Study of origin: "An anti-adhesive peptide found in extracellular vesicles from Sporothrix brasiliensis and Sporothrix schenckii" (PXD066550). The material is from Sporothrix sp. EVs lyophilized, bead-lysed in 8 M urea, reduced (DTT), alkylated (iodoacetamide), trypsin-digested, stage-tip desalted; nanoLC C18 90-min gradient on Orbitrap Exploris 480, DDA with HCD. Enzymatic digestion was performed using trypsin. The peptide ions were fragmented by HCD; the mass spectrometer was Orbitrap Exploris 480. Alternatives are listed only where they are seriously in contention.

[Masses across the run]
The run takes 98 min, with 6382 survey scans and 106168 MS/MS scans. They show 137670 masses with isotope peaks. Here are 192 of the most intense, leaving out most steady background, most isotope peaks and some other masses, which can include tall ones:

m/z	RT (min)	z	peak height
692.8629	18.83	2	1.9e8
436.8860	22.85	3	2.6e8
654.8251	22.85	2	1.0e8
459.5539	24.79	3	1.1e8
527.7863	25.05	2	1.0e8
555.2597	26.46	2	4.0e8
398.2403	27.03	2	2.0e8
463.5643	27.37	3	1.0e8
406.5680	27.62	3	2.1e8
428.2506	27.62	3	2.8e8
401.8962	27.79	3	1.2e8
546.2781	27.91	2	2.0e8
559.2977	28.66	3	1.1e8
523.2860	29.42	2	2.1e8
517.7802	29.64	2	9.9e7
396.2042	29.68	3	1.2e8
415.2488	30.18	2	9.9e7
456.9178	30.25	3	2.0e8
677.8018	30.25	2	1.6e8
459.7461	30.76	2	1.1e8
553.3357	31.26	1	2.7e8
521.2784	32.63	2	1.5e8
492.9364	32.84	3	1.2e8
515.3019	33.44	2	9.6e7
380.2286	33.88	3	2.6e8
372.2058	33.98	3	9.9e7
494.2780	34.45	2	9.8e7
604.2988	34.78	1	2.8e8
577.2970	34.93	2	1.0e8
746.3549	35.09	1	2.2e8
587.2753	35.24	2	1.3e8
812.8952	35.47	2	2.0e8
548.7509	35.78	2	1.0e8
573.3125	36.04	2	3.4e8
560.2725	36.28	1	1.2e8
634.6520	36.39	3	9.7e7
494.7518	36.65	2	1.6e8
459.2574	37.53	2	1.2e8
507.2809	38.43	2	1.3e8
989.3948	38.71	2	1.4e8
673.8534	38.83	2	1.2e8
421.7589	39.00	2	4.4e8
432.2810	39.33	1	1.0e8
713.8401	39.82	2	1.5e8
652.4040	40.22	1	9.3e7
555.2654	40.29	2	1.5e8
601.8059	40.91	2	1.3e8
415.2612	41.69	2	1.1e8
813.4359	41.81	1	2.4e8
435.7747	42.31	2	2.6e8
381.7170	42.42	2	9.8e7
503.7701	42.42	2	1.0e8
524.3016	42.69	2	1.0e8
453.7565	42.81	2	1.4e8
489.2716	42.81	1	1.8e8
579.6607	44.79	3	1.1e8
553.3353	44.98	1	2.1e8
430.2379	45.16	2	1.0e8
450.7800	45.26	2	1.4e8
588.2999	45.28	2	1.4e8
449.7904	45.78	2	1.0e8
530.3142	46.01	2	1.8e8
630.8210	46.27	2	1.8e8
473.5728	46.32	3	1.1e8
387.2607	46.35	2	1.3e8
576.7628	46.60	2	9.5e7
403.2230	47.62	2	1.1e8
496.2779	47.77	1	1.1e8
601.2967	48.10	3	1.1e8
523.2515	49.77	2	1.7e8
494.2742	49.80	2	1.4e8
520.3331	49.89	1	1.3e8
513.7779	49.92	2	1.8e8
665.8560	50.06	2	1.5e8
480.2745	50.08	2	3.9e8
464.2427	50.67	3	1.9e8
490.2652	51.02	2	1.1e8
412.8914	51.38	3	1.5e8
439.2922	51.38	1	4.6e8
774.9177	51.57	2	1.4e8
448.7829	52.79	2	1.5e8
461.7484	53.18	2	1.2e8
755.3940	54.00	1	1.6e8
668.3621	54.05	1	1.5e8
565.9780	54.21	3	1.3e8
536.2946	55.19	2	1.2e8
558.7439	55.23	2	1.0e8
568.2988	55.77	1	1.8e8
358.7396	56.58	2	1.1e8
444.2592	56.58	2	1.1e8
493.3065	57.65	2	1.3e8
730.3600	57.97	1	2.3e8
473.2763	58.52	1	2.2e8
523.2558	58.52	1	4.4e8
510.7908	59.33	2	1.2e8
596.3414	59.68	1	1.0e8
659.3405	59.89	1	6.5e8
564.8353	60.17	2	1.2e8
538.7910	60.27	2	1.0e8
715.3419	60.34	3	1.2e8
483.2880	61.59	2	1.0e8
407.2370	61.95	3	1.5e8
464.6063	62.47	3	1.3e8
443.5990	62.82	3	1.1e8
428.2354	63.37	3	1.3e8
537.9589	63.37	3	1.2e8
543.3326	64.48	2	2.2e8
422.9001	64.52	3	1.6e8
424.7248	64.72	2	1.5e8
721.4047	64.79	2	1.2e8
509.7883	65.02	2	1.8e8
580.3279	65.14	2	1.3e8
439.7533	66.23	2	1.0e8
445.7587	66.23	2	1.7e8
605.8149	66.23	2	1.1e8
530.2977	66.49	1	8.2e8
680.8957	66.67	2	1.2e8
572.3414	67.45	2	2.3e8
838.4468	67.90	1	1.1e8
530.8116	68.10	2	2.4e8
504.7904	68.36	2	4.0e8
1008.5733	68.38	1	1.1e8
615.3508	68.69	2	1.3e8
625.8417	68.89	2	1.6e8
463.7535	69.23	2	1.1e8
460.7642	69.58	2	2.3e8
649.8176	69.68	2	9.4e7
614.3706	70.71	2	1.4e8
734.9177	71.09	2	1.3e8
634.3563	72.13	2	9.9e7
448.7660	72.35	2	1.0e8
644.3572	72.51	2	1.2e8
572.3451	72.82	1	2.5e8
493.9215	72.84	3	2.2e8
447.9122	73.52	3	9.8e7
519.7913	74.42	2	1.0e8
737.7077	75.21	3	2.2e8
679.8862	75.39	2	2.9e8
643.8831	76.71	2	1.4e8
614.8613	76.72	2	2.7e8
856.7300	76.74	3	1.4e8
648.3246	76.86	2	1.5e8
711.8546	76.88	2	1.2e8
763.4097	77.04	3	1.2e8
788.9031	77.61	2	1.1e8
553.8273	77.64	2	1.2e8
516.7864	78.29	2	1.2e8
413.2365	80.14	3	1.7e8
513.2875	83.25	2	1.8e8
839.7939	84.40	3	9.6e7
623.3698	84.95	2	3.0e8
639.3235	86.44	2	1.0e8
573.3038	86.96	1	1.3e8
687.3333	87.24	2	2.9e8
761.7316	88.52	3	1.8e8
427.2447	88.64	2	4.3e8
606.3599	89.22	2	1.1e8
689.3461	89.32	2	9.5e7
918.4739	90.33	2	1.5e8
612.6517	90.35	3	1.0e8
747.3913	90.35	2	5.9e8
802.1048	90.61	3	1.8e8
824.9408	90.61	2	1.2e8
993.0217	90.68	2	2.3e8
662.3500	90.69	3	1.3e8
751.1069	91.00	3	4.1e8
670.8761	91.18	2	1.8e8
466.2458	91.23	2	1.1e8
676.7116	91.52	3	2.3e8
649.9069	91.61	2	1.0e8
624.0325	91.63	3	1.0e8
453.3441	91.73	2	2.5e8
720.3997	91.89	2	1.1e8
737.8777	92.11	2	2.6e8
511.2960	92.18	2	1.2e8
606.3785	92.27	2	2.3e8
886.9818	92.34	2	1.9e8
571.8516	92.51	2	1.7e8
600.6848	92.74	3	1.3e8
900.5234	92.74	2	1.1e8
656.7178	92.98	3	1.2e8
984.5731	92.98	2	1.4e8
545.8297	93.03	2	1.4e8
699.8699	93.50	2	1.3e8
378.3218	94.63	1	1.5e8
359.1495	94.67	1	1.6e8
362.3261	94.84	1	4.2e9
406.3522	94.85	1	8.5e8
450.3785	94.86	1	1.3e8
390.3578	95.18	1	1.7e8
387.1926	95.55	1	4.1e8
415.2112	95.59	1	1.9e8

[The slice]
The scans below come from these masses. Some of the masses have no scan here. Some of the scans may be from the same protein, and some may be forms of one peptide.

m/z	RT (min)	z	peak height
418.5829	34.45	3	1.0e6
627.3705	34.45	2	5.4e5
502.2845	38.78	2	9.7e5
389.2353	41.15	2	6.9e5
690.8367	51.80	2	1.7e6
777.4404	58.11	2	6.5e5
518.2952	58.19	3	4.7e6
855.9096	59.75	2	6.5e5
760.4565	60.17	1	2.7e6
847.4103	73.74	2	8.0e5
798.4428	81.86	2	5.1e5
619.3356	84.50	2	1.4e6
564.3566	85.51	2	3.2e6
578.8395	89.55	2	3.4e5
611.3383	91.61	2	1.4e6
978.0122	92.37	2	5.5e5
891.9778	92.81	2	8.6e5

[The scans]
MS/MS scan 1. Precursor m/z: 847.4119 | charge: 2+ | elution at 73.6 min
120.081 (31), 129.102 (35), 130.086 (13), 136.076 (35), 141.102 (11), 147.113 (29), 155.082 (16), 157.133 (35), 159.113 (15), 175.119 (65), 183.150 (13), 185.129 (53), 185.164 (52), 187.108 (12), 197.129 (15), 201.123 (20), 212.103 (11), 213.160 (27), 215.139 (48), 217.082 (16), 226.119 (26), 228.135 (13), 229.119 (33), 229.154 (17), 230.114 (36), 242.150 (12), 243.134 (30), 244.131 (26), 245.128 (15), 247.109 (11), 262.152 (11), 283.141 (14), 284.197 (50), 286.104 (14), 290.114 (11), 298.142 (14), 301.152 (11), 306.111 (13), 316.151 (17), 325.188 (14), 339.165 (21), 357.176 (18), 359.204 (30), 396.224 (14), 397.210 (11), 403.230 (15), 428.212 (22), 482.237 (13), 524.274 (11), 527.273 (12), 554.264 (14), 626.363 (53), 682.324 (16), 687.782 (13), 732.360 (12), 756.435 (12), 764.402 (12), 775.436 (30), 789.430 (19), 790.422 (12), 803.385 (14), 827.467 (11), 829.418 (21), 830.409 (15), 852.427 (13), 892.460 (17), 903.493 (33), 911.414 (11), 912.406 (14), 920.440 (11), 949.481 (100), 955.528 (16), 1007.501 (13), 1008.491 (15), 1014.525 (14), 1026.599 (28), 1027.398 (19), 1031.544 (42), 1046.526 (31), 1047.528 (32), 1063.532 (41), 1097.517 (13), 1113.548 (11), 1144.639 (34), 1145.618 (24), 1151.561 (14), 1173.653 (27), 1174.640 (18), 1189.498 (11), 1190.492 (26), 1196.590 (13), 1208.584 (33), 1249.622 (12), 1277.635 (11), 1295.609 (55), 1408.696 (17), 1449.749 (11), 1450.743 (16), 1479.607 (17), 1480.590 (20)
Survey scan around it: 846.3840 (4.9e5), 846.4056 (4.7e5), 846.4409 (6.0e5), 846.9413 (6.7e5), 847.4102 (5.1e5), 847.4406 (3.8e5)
Assigned peaks:
imm F: 120.081
y1-H2O: 129.102
y1-NH3: 130.086
y1: 147.113
a2: 201.123
b2: 229.119
b3-H2O: 298.142
b3: 316.151
y4: 554.264
y5: 682.324
y7: 852.427
y8: 949.481
y9: 1063.532
y11: 1249.622
Putative peptide: LDSESVNPGIQMFEK [99%]
From: Phosphotransferase (GLK1, A0ABP0CT70, Sporothrix eucalyptigena)

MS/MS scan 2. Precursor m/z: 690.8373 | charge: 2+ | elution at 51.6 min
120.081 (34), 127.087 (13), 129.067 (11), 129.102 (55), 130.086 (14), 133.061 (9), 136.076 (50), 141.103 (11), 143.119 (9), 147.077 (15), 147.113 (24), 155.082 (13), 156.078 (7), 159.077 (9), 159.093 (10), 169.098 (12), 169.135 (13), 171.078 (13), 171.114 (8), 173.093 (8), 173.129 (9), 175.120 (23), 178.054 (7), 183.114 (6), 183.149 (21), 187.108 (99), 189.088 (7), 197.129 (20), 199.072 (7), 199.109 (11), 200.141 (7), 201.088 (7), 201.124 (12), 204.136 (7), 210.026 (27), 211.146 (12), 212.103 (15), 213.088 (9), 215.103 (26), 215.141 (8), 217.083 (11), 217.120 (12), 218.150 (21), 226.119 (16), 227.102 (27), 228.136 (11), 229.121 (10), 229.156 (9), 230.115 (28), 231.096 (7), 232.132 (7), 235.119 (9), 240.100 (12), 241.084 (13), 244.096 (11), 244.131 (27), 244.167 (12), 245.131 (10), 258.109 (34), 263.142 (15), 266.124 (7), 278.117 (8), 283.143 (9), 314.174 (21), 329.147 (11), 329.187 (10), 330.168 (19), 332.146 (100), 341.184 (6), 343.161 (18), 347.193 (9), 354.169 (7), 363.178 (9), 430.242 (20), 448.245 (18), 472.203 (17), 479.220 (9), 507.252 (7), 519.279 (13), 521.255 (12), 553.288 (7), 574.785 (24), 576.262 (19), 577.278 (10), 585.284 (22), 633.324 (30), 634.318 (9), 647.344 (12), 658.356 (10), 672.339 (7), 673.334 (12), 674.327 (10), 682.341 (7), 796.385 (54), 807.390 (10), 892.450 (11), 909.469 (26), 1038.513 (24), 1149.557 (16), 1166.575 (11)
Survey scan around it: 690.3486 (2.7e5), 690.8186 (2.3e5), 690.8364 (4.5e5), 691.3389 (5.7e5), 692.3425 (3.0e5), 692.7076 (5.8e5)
Assigned peaks:
y1-H2O: 129.102
y1-NH3: 130.086
imm Y: 136.076
y1: 147.113
a2: 187.108
y2: 204.136
b2: 215.103
y3-H2O: 329.187
y3-NH3: 330.168
b3: 343.161
y3: 347.193
y4: 448.245
b4: 472.203
y5: 519.279
y10-H2O 2+: 574.785
b5: 585.284
y6: 633.324
y7: 796.385
y8-NH3: 892.450
y8: 909.469
y9: 1038.513
y10-NH3: 1149.557
y10: 1166.575
Putative peptide: DVQELYNATE[+14.0157]GK [60%]
From: Annexin (SEUCBS140593_003590, A0ABP0BGD1, Sporothrix eucalyptigena), if the peptide is right

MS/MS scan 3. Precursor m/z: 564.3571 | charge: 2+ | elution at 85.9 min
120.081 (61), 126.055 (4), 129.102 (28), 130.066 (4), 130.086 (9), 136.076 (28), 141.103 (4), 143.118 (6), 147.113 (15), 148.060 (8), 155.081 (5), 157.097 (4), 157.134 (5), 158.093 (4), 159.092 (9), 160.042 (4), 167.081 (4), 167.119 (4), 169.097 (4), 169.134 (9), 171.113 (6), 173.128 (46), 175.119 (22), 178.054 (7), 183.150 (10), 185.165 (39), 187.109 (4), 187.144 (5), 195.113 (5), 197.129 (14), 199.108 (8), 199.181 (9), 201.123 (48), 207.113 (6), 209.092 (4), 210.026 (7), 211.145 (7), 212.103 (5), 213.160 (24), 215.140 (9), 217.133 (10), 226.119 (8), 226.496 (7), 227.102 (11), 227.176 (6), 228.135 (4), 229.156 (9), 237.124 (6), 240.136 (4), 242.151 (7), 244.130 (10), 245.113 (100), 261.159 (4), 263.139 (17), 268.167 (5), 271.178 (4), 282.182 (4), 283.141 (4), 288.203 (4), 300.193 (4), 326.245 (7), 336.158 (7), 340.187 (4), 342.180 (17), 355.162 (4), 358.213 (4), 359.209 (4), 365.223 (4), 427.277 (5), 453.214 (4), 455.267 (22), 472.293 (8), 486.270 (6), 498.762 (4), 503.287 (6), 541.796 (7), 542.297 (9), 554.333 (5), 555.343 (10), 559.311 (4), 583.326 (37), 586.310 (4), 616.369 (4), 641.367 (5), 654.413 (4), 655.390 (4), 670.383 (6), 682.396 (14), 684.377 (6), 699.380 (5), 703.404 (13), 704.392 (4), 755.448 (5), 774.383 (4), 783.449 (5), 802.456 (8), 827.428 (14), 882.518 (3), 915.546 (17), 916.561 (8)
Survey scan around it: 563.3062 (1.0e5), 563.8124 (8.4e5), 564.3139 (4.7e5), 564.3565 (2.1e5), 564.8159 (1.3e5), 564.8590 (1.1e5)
Assigned peaks:
y1-H2O: 129.102
y1-NH3: 130.086
y1: 147.113
a2: 185.165
b2: 213.160
y2-NH3: 244.130
y2: 261.159
b3: 326.245
y4: 503.287
prec-H2O 2+: 555.343
y5: 616.369
y6: 703.404
y7: 802.456
y8: 915.546
Putative peptide: IVLVSLLQ[+0.9840]NK [75%]; else IVLVSLLQN[+0.9840]K [15%]
From: Phosphotransferase (GLK1, A0ABP0CT70, Sporothrix eucalyptigena)

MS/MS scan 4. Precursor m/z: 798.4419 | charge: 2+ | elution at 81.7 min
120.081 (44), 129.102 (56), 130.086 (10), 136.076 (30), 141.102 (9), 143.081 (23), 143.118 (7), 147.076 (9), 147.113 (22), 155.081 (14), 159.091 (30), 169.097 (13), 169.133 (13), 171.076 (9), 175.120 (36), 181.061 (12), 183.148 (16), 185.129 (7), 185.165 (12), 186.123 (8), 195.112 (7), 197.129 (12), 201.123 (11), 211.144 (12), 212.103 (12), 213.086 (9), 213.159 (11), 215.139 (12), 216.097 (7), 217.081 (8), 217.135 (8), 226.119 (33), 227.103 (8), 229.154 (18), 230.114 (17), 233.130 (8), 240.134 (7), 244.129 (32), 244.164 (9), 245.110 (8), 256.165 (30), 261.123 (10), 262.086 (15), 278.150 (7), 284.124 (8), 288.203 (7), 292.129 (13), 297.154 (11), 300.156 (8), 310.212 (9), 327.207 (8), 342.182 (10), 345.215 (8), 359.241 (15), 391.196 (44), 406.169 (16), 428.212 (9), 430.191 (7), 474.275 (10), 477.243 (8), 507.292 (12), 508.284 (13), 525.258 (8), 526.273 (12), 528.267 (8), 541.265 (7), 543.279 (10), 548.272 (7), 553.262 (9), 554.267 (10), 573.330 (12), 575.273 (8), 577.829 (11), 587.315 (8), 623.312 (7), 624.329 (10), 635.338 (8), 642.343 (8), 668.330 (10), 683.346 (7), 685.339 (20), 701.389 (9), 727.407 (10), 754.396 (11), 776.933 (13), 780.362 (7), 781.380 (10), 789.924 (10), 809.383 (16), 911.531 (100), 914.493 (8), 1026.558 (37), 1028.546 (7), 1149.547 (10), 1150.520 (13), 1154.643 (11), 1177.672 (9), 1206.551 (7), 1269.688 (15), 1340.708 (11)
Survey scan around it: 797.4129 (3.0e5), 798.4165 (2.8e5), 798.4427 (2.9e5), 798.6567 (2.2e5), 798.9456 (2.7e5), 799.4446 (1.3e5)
Assigned peaks:
b1: 143.081
y1: 175.120
b2: 256.165
y2: 288.203
int. LAD: 300.156
b3: 327.207
y3: 359.241
int. ADKD: 430.191
y4: 474.275
y5: 573.330
y10 2+: 577.829
y11 2+: 635.338
b6-NH3: 668.330
b6: 685.339
y6: 701.389
y13 2+: 727.407
prec-NH3 2+: 789.924
y8: 911.531
y9: 1026.558
y10: 1154.643
y11: 1269.688
y12: 1340.708
Putative peptide: [+43.0058]-VLADKDPLQVDAIR [90%]
From: Annexin (SEUCBS140593_003590, A0ABP0BGD1, Sporothrix eucalyptigena)

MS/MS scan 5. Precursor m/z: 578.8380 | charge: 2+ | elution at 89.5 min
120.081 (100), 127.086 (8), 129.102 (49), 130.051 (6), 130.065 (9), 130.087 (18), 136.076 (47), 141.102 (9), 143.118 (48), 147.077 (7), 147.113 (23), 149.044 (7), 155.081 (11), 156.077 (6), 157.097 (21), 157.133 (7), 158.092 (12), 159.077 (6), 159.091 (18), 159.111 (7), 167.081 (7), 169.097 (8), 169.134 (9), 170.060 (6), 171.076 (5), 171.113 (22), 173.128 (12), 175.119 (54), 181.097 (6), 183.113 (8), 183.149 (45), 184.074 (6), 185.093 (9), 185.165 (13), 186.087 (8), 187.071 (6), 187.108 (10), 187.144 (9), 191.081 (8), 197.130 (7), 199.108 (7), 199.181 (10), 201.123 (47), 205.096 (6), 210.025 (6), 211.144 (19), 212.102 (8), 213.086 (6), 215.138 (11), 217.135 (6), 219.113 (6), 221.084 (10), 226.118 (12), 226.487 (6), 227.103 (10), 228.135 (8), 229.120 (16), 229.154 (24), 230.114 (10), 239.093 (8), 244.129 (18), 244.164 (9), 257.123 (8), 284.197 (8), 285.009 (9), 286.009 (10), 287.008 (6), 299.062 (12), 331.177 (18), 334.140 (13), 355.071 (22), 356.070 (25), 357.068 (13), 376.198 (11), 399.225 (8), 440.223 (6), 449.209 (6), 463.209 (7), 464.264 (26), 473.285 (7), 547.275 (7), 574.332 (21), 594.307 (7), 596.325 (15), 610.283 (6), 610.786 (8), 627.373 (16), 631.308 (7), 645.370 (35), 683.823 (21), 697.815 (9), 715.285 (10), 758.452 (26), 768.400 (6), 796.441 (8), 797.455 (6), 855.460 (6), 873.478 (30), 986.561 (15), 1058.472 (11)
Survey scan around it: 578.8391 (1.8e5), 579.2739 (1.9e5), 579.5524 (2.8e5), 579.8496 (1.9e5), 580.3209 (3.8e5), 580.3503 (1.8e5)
Assigned peaks:
a2: 143.118
y1-NH3: 158.092
b2: 171.113
y1: 175.119
int. ATA-H2O: 226.118
int. ATA: 244.129
b3: 284.197
b4: 399.225
y4: 473.285
y5: 574.332
y6: 645.370
y7: 758.452
y8-H2O: 855.460
y8: 873.478
y9: 986.561
Putative peptide: GILDLATALNR [99%]
From: RNA polymerase II subunit A C-terminal domain phosphatase SSU72 (SSU72, A0ABP0AM19, Sporothrix eucalyptigena)

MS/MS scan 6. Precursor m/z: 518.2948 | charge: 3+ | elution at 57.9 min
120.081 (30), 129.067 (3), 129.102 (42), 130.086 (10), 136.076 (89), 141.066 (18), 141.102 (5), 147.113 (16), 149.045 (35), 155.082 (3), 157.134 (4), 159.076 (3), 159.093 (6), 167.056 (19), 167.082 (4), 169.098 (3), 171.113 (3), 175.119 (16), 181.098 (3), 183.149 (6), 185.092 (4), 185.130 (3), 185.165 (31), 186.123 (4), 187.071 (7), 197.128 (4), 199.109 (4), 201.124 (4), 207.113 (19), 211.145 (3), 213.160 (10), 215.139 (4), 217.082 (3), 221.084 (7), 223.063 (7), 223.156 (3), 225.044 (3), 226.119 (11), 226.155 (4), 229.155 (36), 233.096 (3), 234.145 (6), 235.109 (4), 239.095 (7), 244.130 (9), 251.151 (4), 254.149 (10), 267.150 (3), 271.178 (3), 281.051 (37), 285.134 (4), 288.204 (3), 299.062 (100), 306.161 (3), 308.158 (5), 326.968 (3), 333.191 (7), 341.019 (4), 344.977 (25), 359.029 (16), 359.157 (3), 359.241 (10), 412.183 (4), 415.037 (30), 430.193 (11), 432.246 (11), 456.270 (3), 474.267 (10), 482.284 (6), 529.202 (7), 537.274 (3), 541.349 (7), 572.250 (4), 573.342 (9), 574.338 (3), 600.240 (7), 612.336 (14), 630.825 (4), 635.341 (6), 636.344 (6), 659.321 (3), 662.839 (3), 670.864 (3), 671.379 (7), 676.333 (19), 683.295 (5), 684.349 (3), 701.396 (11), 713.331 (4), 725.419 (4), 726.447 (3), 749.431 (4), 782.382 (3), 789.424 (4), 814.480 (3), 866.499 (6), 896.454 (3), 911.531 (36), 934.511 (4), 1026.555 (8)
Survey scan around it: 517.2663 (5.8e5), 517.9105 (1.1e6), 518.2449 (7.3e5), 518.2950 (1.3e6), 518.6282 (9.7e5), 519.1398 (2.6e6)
Against scan 4, the neutral mass is about 43.01 Da lighter. Recurring here: scan 4's y2, y3, y4, y5, y6, y8, y9 and y11 2+. Shifted by that mass: scan 4's b2 to 213.160.
Assigned peaks:
y1: 175.119
a2: 185.165
b2: 213.160
y2-NH3: 271.178
y2: 288.204
y3: 359.241
y8 2+: 456.270
y4: 474.267
y5: 573.342
y11 2+: 635.341
y12 2+: 670.864
y6: 701.396
y7: 814.480
y8: 911.531
y9: 1026.555
Putative peptide: VLADKDPLQVDAIR [99%]
From: Annexin (SEUCBS140593_003590, A0ABP0BGD1, Sporothrix eucalyptigena)

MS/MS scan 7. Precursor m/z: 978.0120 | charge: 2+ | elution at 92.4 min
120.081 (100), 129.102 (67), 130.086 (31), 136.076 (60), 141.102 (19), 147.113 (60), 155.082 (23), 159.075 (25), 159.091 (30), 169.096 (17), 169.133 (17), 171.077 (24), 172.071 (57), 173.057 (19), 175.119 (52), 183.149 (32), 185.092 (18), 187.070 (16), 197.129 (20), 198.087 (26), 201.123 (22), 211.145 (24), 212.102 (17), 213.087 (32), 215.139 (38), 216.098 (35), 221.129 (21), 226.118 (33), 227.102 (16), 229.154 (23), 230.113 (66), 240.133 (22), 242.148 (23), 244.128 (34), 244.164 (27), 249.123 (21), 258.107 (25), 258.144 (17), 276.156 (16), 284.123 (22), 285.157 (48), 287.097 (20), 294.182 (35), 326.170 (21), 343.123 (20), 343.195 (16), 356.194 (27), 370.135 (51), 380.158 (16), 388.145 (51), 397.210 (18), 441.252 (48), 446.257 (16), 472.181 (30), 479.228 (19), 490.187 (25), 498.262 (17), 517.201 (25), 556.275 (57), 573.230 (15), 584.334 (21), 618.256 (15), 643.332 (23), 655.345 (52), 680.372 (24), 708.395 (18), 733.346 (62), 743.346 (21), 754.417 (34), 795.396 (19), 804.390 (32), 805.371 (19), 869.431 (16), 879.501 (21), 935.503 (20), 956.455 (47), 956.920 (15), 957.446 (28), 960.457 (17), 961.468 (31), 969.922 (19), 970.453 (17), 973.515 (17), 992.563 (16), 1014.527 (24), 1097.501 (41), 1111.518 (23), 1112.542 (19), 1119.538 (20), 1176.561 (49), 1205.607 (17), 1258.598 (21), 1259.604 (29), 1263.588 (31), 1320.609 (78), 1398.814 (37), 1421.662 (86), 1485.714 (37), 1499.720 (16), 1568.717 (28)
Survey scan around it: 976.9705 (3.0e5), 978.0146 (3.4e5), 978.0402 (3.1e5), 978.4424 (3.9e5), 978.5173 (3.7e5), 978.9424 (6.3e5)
Assigned peaks:
imm F: 120.081
y1-H2O: 129.102
y1-NH3: 130.086
imm Y: 136.076
y1: 147.113
b2: 159.075
b3-H2O: 212.102
b3: 230.113
y2-H2O: 258.144
y2: 276.156
b4: 343.195
y11 2+: 556.275
b7: 584.334
y6: 680.372
y7: 795.396
y11: 1111.518
y12: 1258.598
y12 isotope: 1259.604
y15: 1499.720
Putative peptide: TGALLGAIFGTGTN[+0.9840]GAYIEK [95%]
From: Phosphotransferase (GLK1, A0ABP0CT70, Sporothrix eucalyptigena)

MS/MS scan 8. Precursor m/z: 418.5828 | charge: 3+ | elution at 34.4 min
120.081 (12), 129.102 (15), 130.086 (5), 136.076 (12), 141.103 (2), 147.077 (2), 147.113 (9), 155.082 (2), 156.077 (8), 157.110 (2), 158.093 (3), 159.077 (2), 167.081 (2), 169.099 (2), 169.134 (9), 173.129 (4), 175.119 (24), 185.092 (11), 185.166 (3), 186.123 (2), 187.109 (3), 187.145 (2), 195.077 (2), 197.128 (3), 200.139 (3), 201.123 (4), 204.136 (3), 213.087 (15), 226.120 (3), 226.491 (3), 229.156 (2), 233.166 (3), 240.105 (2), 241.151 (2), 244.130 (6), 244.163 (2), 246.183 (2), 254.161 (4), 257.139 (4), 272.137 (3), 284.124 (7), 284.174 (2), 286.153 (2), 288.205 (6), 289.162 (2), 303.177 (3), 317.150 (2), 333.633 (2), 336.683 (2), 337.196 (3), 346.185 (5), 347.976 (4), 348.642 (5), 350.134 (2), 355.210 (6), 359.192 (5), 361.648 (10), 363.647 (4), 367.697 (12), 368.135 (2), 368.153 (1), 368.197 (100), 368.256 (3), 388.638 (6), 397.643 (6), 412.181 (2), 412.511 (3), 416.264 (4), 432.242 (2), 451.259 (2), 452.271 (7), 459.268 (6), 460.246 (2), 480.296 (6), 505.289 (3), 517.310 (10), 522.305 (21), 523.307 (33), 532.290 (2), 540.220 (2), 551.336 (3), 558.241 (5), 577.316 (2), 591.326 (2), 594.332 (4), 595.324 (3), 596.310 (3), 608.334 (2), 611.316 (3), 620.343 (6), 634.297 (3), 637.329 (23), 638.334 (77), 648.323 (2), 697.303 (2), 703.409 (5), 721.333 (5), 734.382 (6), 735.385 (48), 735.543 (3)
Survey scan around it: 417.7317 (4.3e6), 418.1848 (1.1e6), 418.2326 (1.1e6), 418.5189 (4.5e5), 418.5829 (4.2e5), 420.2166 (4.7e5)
Assigned peaks:
y1-H2O: 157.110
y1-NH3: 158.093
y1: 175.119
b2: 254.161
y2-NH3: 286.153
y2: 303.177
b3-H2O: 337.196
b3: 355.210
y3: 416.264
y4: 517.310
b5: 551.336
b6-H2O: 620.343
y6: 703.409
Putative peptide: RPTPVSVTIQR [85%]
From: DnaJ-related protein scj1 (SCJ1, A0ABP0E4E9, Sporothrix epigloea)

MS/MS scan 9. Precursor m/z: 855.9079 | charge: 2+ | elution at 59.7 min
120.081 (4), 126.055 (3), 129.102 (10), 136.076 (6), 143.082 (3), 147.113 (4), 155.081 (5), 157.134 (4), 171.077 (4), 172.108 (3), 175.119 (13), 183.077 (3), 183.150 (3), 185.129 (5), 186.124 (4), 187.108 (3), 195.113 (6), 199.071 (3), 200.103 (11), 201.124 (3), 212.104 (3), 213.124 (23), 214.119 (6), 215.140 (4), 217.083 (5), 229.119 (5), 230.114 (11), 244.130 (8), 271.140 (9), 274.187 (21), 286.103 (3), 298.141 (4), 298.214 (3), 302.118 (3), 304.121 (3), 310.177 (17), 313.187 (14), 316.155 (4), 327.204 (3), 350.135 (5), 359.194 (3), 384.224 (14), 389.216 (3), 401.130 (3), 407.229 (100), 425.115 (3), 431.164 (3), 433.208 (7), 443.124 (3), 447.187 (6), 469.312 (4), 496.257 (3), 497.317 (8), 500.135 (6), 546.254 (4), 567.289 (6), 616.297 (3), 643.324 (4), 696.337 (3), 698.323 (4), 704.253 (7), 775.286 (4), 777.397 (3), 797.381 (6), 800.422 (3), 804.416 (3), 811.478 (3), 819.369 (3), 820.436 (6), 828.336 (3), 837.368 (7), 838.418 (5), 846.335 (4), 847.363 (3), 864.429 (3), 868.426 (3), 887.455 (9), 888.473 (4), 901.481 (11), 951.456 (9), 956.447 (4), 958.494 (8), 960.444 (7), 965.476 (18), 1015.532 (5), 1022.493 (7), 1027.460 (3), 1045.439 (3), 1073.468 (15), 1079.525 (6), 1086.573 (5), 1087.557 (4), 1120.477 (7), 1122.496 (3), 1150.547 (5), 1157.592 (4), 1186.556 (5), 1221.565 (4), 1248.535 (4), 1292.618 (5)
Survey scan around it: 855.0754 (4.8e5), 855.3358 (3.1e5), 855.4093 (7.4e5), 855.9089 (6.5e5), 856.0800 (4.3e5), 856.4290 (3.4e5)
Assigned peaks:
imm F: 120.081
y1-H2O: 129.102
y1: 147.113
a2: 201.124
b2: 229.119
b3-H2O: 298.141
b3: 316.155
y5: 698.323
y7: 868.426
y8-CH4SO: 901.481
y8: 965.476
y9-CH4SO: 1015.532
y9: 1079.525
Putative peptide: LDSESVNPGIQM[+15.9949]FEK as its M+1 isotope [75%]
From: Phosphotransferase (GLK1, A0ABP0CT70, Sporothrix eucalyptigena), if the peptide is right

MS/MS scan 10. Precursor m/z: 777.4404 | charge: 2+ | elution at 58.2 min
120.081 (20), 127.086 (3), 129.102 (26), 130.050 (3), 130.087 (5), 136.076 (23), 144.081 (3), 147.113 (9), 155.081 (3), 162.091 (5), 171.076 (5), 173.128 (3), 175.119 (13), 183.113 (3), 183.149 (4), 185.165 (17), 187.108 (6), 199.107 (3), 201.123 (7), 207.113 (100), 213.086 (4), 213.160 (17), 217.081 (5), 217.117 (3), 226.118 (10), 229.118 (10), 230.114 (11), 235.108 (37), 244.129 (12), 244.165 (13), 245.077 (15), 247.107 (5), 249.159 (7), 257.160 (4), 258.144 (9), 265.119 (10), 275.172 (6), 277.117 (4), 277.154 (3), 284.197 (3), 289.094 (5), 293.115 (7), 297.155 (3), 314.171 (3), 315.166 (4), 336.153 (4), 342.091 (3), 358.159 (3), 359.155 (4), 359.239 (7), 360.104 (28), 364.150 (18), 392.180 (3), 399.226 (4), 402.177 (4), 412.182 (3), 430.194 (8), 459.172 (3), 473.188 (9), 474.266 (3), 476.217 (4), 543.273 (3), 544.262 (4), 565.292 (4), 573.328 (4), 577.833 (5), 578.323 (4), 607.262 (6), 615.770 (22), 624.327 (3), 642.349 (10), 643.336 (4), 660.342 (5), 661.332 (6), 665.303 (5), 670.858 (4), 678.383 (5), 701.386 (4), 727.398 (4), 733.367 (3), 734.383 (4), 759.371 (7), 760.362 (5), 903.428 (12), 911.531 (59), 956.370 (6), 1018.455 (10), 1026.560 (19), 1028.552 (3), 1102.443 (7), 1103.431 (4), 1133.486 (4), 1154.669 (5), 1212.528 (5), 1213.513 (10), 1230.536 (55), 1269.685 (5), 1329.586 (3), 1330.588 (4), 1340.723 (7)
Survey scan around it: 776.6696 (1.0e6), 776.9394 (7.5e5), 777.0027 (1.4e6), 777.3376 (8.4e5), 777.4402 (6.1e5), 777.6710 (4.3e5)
Assigned peaks:
y1: 175.119
a2: 185.165
b2: 213.160
b3: 284.197
int. ADK: 315.166
int. DKD: 359.155
y3: 359.239
b4: 399.226
int. ADKD: 430.194
y4: 474.266
y5: 573.328
y10 2+: 577.833
b6-H2O: 624.327
b6: 642.349
y12 2+: 670.858
y6: 701.386
y13 2+: 727.398
y8: 911.531
y9: 1026.560
y10: 1154.669
y11: 1269.685
y12: 1340.723
Putative peptide: VLADKDPLQVDAIR as its M+1 isotope [99%]
From: Annexin (SEUCBS140593_003590, A0ABP0BGD1, Sporothrix eucalyptigena)

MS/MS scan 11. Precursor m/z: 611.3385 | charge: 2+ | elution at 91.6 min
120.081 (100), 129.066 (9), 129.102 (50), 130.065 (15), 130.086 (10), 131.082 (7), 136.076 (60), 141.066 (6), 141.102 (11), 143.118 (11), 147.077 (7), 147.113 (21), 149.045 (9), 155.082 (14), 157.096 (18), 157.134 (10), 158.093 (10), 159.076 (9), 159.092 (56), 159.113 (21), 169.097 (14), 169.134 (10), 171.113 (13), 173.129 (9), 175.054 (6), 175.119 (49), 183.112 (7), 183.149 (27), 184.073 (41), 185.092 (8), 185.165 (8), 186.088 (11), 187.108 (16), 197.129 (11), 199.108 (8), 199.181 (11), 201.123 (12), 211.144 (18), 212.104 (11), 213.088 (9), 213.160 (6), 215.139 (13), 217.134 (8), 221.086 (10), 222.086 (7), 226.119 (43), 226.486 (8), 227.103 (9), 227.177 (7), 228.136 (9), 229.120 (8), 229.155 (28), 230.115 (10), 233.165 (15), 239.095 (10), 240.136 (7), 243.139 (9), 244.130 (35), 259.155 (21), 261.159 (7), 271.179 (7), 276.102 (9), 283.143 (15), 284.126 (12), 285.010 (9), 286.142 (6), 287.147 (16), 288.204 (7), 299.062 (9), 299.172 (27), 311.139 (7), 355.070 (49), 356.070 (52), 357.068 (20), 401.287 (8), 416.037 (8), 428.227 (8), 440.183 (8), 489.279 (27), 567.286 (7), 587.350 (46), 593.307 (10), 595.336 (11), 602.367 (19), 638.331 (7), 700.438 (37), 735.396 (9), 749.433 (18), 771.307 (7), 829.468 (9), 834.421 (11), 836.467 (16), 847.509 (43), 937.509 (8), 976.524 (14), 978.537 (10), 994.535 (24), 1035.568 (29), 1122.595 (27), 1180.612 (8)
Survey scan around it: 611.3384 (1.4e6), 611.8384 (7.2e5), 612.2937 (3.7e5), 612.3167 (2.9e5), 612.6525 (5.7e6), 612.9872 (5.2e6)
Assigned peaks:
imm F: 120.081
y1-NH3: 158.093
a2: 159.113
b2-H2O: 169.097
y1: 175.119
b2: 187.108
b3-H2O: 226.119
b3: 244.130
y2-NH3: 271.179
int. SGM: 276.102
y2: 288.204
y3: 401.287
y5: 587.350
y6: 700.438
y7: 847.509
y8: 978.537
y9: 1035.568
y10: 1122.595
Putative peptide: VSGMFLGEILR [99%]
From: Phosphotransferase (GLK1, A0ABP0CT70, Sporothrix eucalyptigena)

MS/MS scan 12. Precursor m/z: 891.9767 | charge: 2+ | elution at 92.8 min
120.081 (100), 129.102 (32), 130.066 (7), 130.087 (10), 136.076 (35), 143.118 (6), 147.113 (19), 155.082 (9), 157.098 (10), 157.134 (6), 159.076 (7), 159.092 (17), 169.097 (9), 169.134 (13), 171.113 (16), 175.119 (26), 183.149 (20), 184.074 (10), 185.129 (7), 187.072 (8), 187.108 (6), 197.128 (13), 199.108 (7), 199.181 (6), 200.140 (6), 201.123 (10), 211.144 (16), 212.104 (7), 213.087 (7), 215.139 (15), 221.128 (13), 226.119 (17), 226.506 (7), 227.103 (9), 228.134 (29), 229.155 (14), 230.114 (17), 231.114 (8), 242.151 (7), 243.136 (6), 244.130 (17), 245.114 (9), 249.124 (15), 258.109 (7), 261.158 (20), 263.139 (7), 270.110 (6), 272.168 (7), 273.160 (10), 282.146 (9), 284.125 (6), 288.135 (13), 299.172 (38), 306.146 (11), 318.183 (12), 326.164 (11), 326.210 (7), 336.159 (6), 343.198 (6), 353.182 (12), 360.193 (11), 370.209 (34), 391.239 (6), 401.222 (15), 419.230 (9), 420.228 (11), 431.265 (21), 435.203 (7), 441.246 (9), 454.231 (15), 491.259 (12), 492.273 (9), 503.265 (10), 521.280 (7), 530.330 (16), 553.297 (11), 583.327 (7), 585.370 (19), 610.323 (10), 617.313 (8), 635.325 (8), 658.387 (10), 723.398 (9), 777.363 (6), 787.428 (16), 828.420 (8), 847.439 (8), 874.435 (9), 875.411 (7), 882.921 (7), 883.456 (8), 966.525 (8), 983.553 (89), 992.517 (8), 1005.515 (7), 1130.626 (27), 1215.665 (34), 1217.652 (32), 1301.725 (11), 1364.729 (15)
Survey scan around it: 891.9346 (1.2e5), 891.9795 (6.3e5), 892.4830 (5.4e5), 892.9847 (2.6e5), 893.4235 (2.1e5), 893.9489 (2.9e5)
Assigned peaks:
imm F: 120.081
y1-H2O: 129.102
y1-NH3: 130.087
a2: 143.118
y1: 147.113
b2: 171.113
y2-NH3: 244.130
y2: 261.158
int. GFT-H2O: 288.135
int. GFT: 306.146
b3: 318.183
b4-H2O: 401.222
b4: 419.230
y4: 431.265
int. PVQ[+0.9840]Q: 454.231
y9 2+: 492.273
y5: 530.330
int. PVQ[+0.9840]QV: 553.297
int. PVQ[+0.9840]QVG: 610.323
b6-H2O: 635.325
y6: 658.387
y7: 787.428
prec-NH3 2+: 883.456
y9-NH3: 966.525
y9: 983.553
y10: 1130.626
y11: 1217.652
y12: 1364.729
Putative peptide: LGFTFSFPVQ[+0.9840]QVGINK [90%]; else LGFTFSFPVQQ[+0.9840]VGINK [5%]
From: Phosphotransferase (GLK1, A0ABP0CT70, Sporothrix eucalyptigena)

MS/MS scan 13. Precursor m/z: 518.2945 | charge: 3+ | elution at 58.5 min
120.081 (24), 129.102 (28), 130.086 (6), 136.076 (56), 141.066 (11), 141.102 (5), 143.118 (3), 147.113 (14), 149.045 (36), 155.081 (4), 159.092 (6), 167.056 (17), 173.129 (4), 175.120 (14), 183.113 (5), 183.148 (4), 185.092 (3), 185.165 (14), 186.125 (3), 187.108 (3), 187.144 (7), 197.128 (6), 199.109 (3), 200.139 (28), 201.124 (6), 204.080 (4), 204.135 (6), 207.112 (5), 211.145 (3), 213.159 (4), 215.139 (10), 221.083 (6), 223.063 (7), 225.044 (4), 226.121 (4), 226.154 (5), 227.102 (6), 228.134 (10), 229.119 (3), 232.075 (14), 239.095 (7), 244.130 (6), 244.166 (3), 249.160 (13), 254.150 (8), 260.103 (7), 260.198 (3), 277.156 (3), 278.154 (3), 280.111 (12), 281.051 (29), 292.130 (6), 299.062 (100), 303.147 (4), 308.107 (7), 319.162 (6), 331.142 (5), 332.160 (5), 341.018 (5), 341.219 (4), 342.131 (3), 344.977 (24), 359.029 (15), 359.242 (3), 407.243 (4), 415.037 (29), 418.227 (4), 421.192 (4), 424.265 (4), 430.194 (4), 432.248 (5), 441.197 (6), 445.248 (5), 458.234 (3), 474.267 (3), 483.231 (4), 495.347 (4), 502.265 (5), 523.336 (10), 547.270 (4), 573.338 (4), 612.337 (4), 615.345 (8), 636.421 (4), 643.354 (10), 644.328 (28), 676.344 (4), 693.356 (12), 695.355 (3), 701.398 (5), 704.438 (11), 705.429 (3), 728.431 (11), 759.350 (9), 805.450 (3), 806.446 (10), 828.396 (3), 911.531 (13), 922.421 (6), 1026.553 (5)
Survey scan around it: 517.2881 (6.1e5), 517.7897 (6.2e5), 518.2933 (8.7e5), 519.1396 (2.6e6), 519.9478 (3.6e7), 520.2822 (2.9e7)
Same precursor as scan 6. Recurring here: that scan's b2, y1, y3, y4, y5, y6, y8 and y9.
Assigned peaks:
y1: 175.120
a2: 185.165
b2: 213.159
y3: 359.242
b8-NH3 2+: 418.227
y4: 474.267
y5: 573.338
y6: 701.398
y8: 911.531
y9: 1026.553
Putative peptide: VLADKDPLQVDAIR [90%]
From: Annexin (SEUCBS140593_003590, A0ABP0BGD1, Sporothrix eucalyptigena)

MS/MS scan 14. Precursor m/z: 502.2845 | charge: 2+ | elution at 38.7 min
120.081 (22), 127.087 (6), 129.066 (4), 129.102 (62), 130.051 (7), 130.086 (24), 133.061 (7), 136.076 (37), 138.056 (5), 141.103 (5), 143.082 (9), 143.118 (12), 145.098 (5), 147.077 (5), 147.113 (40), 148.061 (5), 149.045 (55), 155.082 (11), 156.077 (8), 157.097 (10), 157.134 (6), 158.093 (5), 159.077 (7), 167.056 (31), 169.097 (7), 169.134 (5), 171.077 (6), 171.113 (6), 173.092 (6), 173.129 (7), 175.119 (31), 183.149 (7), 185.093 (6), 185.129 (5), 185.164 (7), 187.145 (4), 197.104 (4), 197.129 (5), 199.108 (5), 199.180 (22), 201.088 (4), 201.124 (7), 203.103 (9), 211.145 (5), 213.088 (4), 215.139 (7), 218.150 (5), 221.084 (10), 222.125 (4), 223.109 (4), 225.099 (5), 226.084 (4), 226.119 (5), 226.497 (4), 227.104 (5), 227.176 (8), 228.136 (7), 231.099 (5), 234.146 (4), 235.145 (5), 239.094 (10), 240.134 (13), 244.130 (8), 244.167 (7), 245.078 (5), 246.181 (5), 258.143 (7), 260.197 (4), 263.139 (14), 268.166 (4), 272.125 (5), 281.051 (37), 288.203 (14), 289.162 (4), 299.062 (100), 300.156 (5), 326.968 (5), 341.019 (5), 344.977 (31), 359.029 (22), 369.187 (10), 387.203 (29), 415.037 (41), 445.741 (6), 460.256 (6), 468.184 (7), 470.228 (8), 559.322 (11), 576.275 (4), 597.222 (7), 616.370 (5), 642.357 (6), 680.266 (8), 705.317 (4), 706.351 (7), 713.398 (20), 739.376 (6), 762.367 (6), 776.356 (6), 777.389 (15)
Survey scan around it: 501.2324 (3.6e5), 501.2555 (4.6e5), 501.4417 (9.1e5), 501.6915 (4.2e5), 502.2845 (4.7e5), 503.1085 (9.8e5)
Assigned peaks:
y1-NH3: 158.093
y1: 175.119
a2: 199.180
b2: 227.176
y2: 288.203
y8 2+: 445.741
y5: 559.322
y6-CH4SO: 642.357
y6: 706.351
y7-CH4SO: 713.398
y7: 777.389
Putative peptide: ILAM[+15.9949]EAALR [85%]
From: Opa3 domain containing protein (SEUCBS140593_000732, A0ABP0ASD5, Sporothrix eucalyptigena)

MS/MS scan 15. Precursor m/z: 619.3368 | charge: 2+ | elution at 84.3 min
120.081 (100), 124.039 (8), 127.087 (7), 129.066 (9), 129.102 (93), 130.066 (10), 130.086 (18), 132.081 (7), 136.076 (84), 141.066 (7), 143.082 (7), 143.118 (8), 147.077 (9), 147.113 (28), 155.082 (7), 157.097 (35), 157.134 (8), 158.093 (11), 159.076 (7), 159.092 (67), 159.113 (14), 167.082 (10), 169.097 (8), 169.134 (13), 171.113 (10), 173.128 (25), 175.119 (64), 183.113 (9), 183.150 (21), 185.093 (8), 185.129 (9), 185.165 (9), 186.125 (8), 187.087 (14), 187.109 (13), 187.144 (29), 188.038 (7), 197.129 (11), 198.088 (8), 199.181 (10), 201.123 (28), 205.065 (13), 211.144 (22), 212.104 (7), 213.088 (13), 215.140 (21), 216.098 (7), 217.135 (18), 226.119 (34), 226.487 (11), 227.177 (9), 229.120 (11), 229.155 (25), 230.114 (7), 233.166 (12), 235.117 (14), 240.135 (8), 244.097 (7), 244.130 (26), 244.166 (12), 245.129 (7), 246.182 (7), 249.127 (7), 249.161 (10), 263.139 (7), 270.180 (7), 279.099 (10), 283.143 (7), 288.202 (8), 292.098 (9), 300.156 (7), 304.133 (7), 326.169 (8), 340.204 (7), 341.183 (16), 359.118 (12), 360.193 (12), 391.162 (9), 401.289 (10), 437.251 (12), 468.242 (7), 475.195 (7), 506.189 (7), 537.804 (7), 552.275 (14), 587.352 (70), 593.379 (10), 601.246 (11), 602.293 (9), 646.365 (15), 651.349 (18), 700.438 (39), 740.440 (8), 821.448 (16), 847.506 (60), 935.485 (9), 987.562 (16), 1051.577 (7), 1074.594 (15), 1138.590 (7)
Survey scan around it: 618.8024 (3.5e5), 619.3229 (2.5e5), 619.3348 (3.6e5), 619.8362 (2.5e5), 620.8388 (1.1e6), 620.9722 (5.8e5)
Compared with scan 11, the neutral mass is about 16.00 Da heavier. Recurring here: scan 11's b2, b3, y1, y2, y3, y5, y6 and y7. Shifted by that mass: that scan's y9 to 1051.577, y10 to 1138.590.
Assigned peaks:
imm F: 120.081
y1-NH3: 158.093
a2: 159.113
b2-H2O: 169.097
y1: 175.119
b2: 187.109
b3-H2O: 226.119
b3: 244.130
y2: 288.202
int. SGM[+15.9949]: 292.098
int. LGE: 300.156
b4: 391.162
y3: 401.289
y5: 587.352
y6: 700.438
y7: 847.506
y9-CH4SO: 987.562
y9: 1051.577
y10-CH4SO: 1074.594
y10: 1138.590
Putative peptide: VSGM[+15.9949]FLGEILR [99%]
From: Phosphotransferase (GLK1, A0ABP0CT70, Sporothrix eucalyptigena)

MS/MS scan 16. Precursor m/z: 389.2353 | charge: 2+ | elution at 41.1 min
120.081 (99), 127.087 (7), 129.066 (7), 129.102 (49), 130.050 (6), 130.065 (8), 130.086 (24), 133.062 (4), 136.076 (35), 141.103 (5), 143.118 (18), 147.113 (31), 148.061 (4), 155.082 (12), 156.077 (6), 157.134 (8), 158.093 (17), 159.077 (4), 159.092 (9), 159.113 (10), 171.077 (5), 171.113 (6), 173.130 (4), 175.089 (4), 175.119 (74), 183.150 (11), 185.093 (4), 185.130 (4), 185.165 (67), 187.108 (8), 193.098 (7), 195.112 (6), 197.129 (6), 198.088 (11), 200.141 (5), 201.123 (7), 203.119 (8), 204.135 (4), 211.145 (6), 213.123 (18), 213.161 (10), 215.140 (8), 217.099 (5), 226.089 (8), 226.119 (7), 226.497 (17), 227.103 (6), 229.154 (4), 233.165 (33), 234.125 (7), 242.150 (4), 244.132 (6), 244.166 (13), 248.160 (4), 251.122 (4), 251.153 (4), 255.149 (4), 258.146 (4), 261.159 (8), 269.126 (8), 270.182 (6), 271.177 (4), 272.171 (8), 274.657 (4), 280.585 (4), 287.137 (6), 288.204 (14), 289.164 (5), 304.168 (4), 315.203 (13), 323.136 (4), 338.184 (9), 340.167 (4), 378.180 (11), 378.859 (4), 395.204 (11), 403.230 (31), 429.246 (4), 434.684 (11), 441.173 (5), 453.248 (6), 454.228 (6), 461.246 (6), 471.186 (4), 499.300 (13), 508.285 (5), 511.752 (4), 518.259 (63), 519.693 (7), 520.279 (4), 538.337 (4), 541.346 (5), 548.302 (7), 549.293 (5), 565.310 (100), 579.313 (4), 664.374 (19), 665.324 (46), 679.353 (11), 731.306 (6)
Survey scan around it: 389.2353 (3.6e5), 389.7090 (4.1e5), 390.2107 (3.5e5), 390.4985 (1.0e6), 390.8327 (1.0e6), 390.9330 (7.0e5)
Assigned peaks:
imm Y: 136.076
y1-NH3: 158.093
y1: 175.119
a2: 185.165
b2: 213.161
b3: 270.182
y2: 338.184
y3-NH3: 378.180
y3: 395.204
y4: 508.285
y5: 565.310
y6: 664.374
Putative peptide: LVGIGYR [99%]
From: 54S ribosomal protein L6 mitochondrial (MRPL6, A0ABP0BTK4, Sporothrix eucalyptigena)

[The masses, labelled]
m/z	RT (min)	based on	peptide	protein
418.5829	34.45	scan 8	RPTPVSVTIQR	SCJ1
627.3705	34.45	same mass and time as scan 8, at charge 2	RPTPVSVTIQR	SCJ1
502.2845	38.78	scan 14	ILAM[+15.9949]EAALR	Opa3 domain containing protein (A0ABP0ASD5)
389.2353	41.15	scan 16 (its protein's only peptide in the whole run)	LVGIGYR	MRPL6 (rests on one peptide)
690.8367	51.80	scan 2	DVQELYNATE[+14.0157]GK (uncertain)	Annexin (A0ABP0BGD1), if the peptide is right
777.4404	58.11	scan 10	VLADKDPLQVDAIR as its M+1 isotope	Annexin (A0ABP0BGD1)
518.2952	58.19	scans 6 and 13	VLADKDPLQVDAIR	Annexin (A0ABP0BGD1)
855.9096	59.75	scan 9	LDSESVNPGIQM[+15.9949]FEK as its M+1 isotope (uncertain)	GLK1, if the peptide is right
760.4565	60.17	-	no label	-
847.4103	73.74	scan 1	LDSESVNPGIQMFEK	GLK1
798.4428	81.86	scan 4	[+43.0058]-VLADKDPLQVDAIR	Annexin (A0ABP0BGD1)
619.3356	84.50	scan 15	VSGM[+15.9949]FLGEILR	GLK1
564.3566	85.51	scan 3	IVLVSLLQ[+0.9840]NK (site uncertain)	GLK1
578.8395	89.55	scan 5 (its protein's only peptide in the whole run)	GILDLATALNR	SSU72 (rests on one peptide)
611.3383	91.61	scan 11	VSGMFLGEILR	GLK1
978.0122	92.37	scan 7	TGALLGAIFGTGTN[+0.9840]GAYIEK	GLK1
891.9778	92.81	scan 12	LGFTFSFPVQ[+0.9840]QVGINK (site uncertain)	GLK1

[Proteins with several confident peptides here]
- Scans 1, 3, 7, 11, 12 and 15: 5 peptides of Phosphotransferase (GLK1, A0ABP0CT70, Sporothrix eucalyptigena). These scans cover residues 151-166, 225-244, 288-302 and 304-324 of its 536 residues. Scan 9 may belong here too.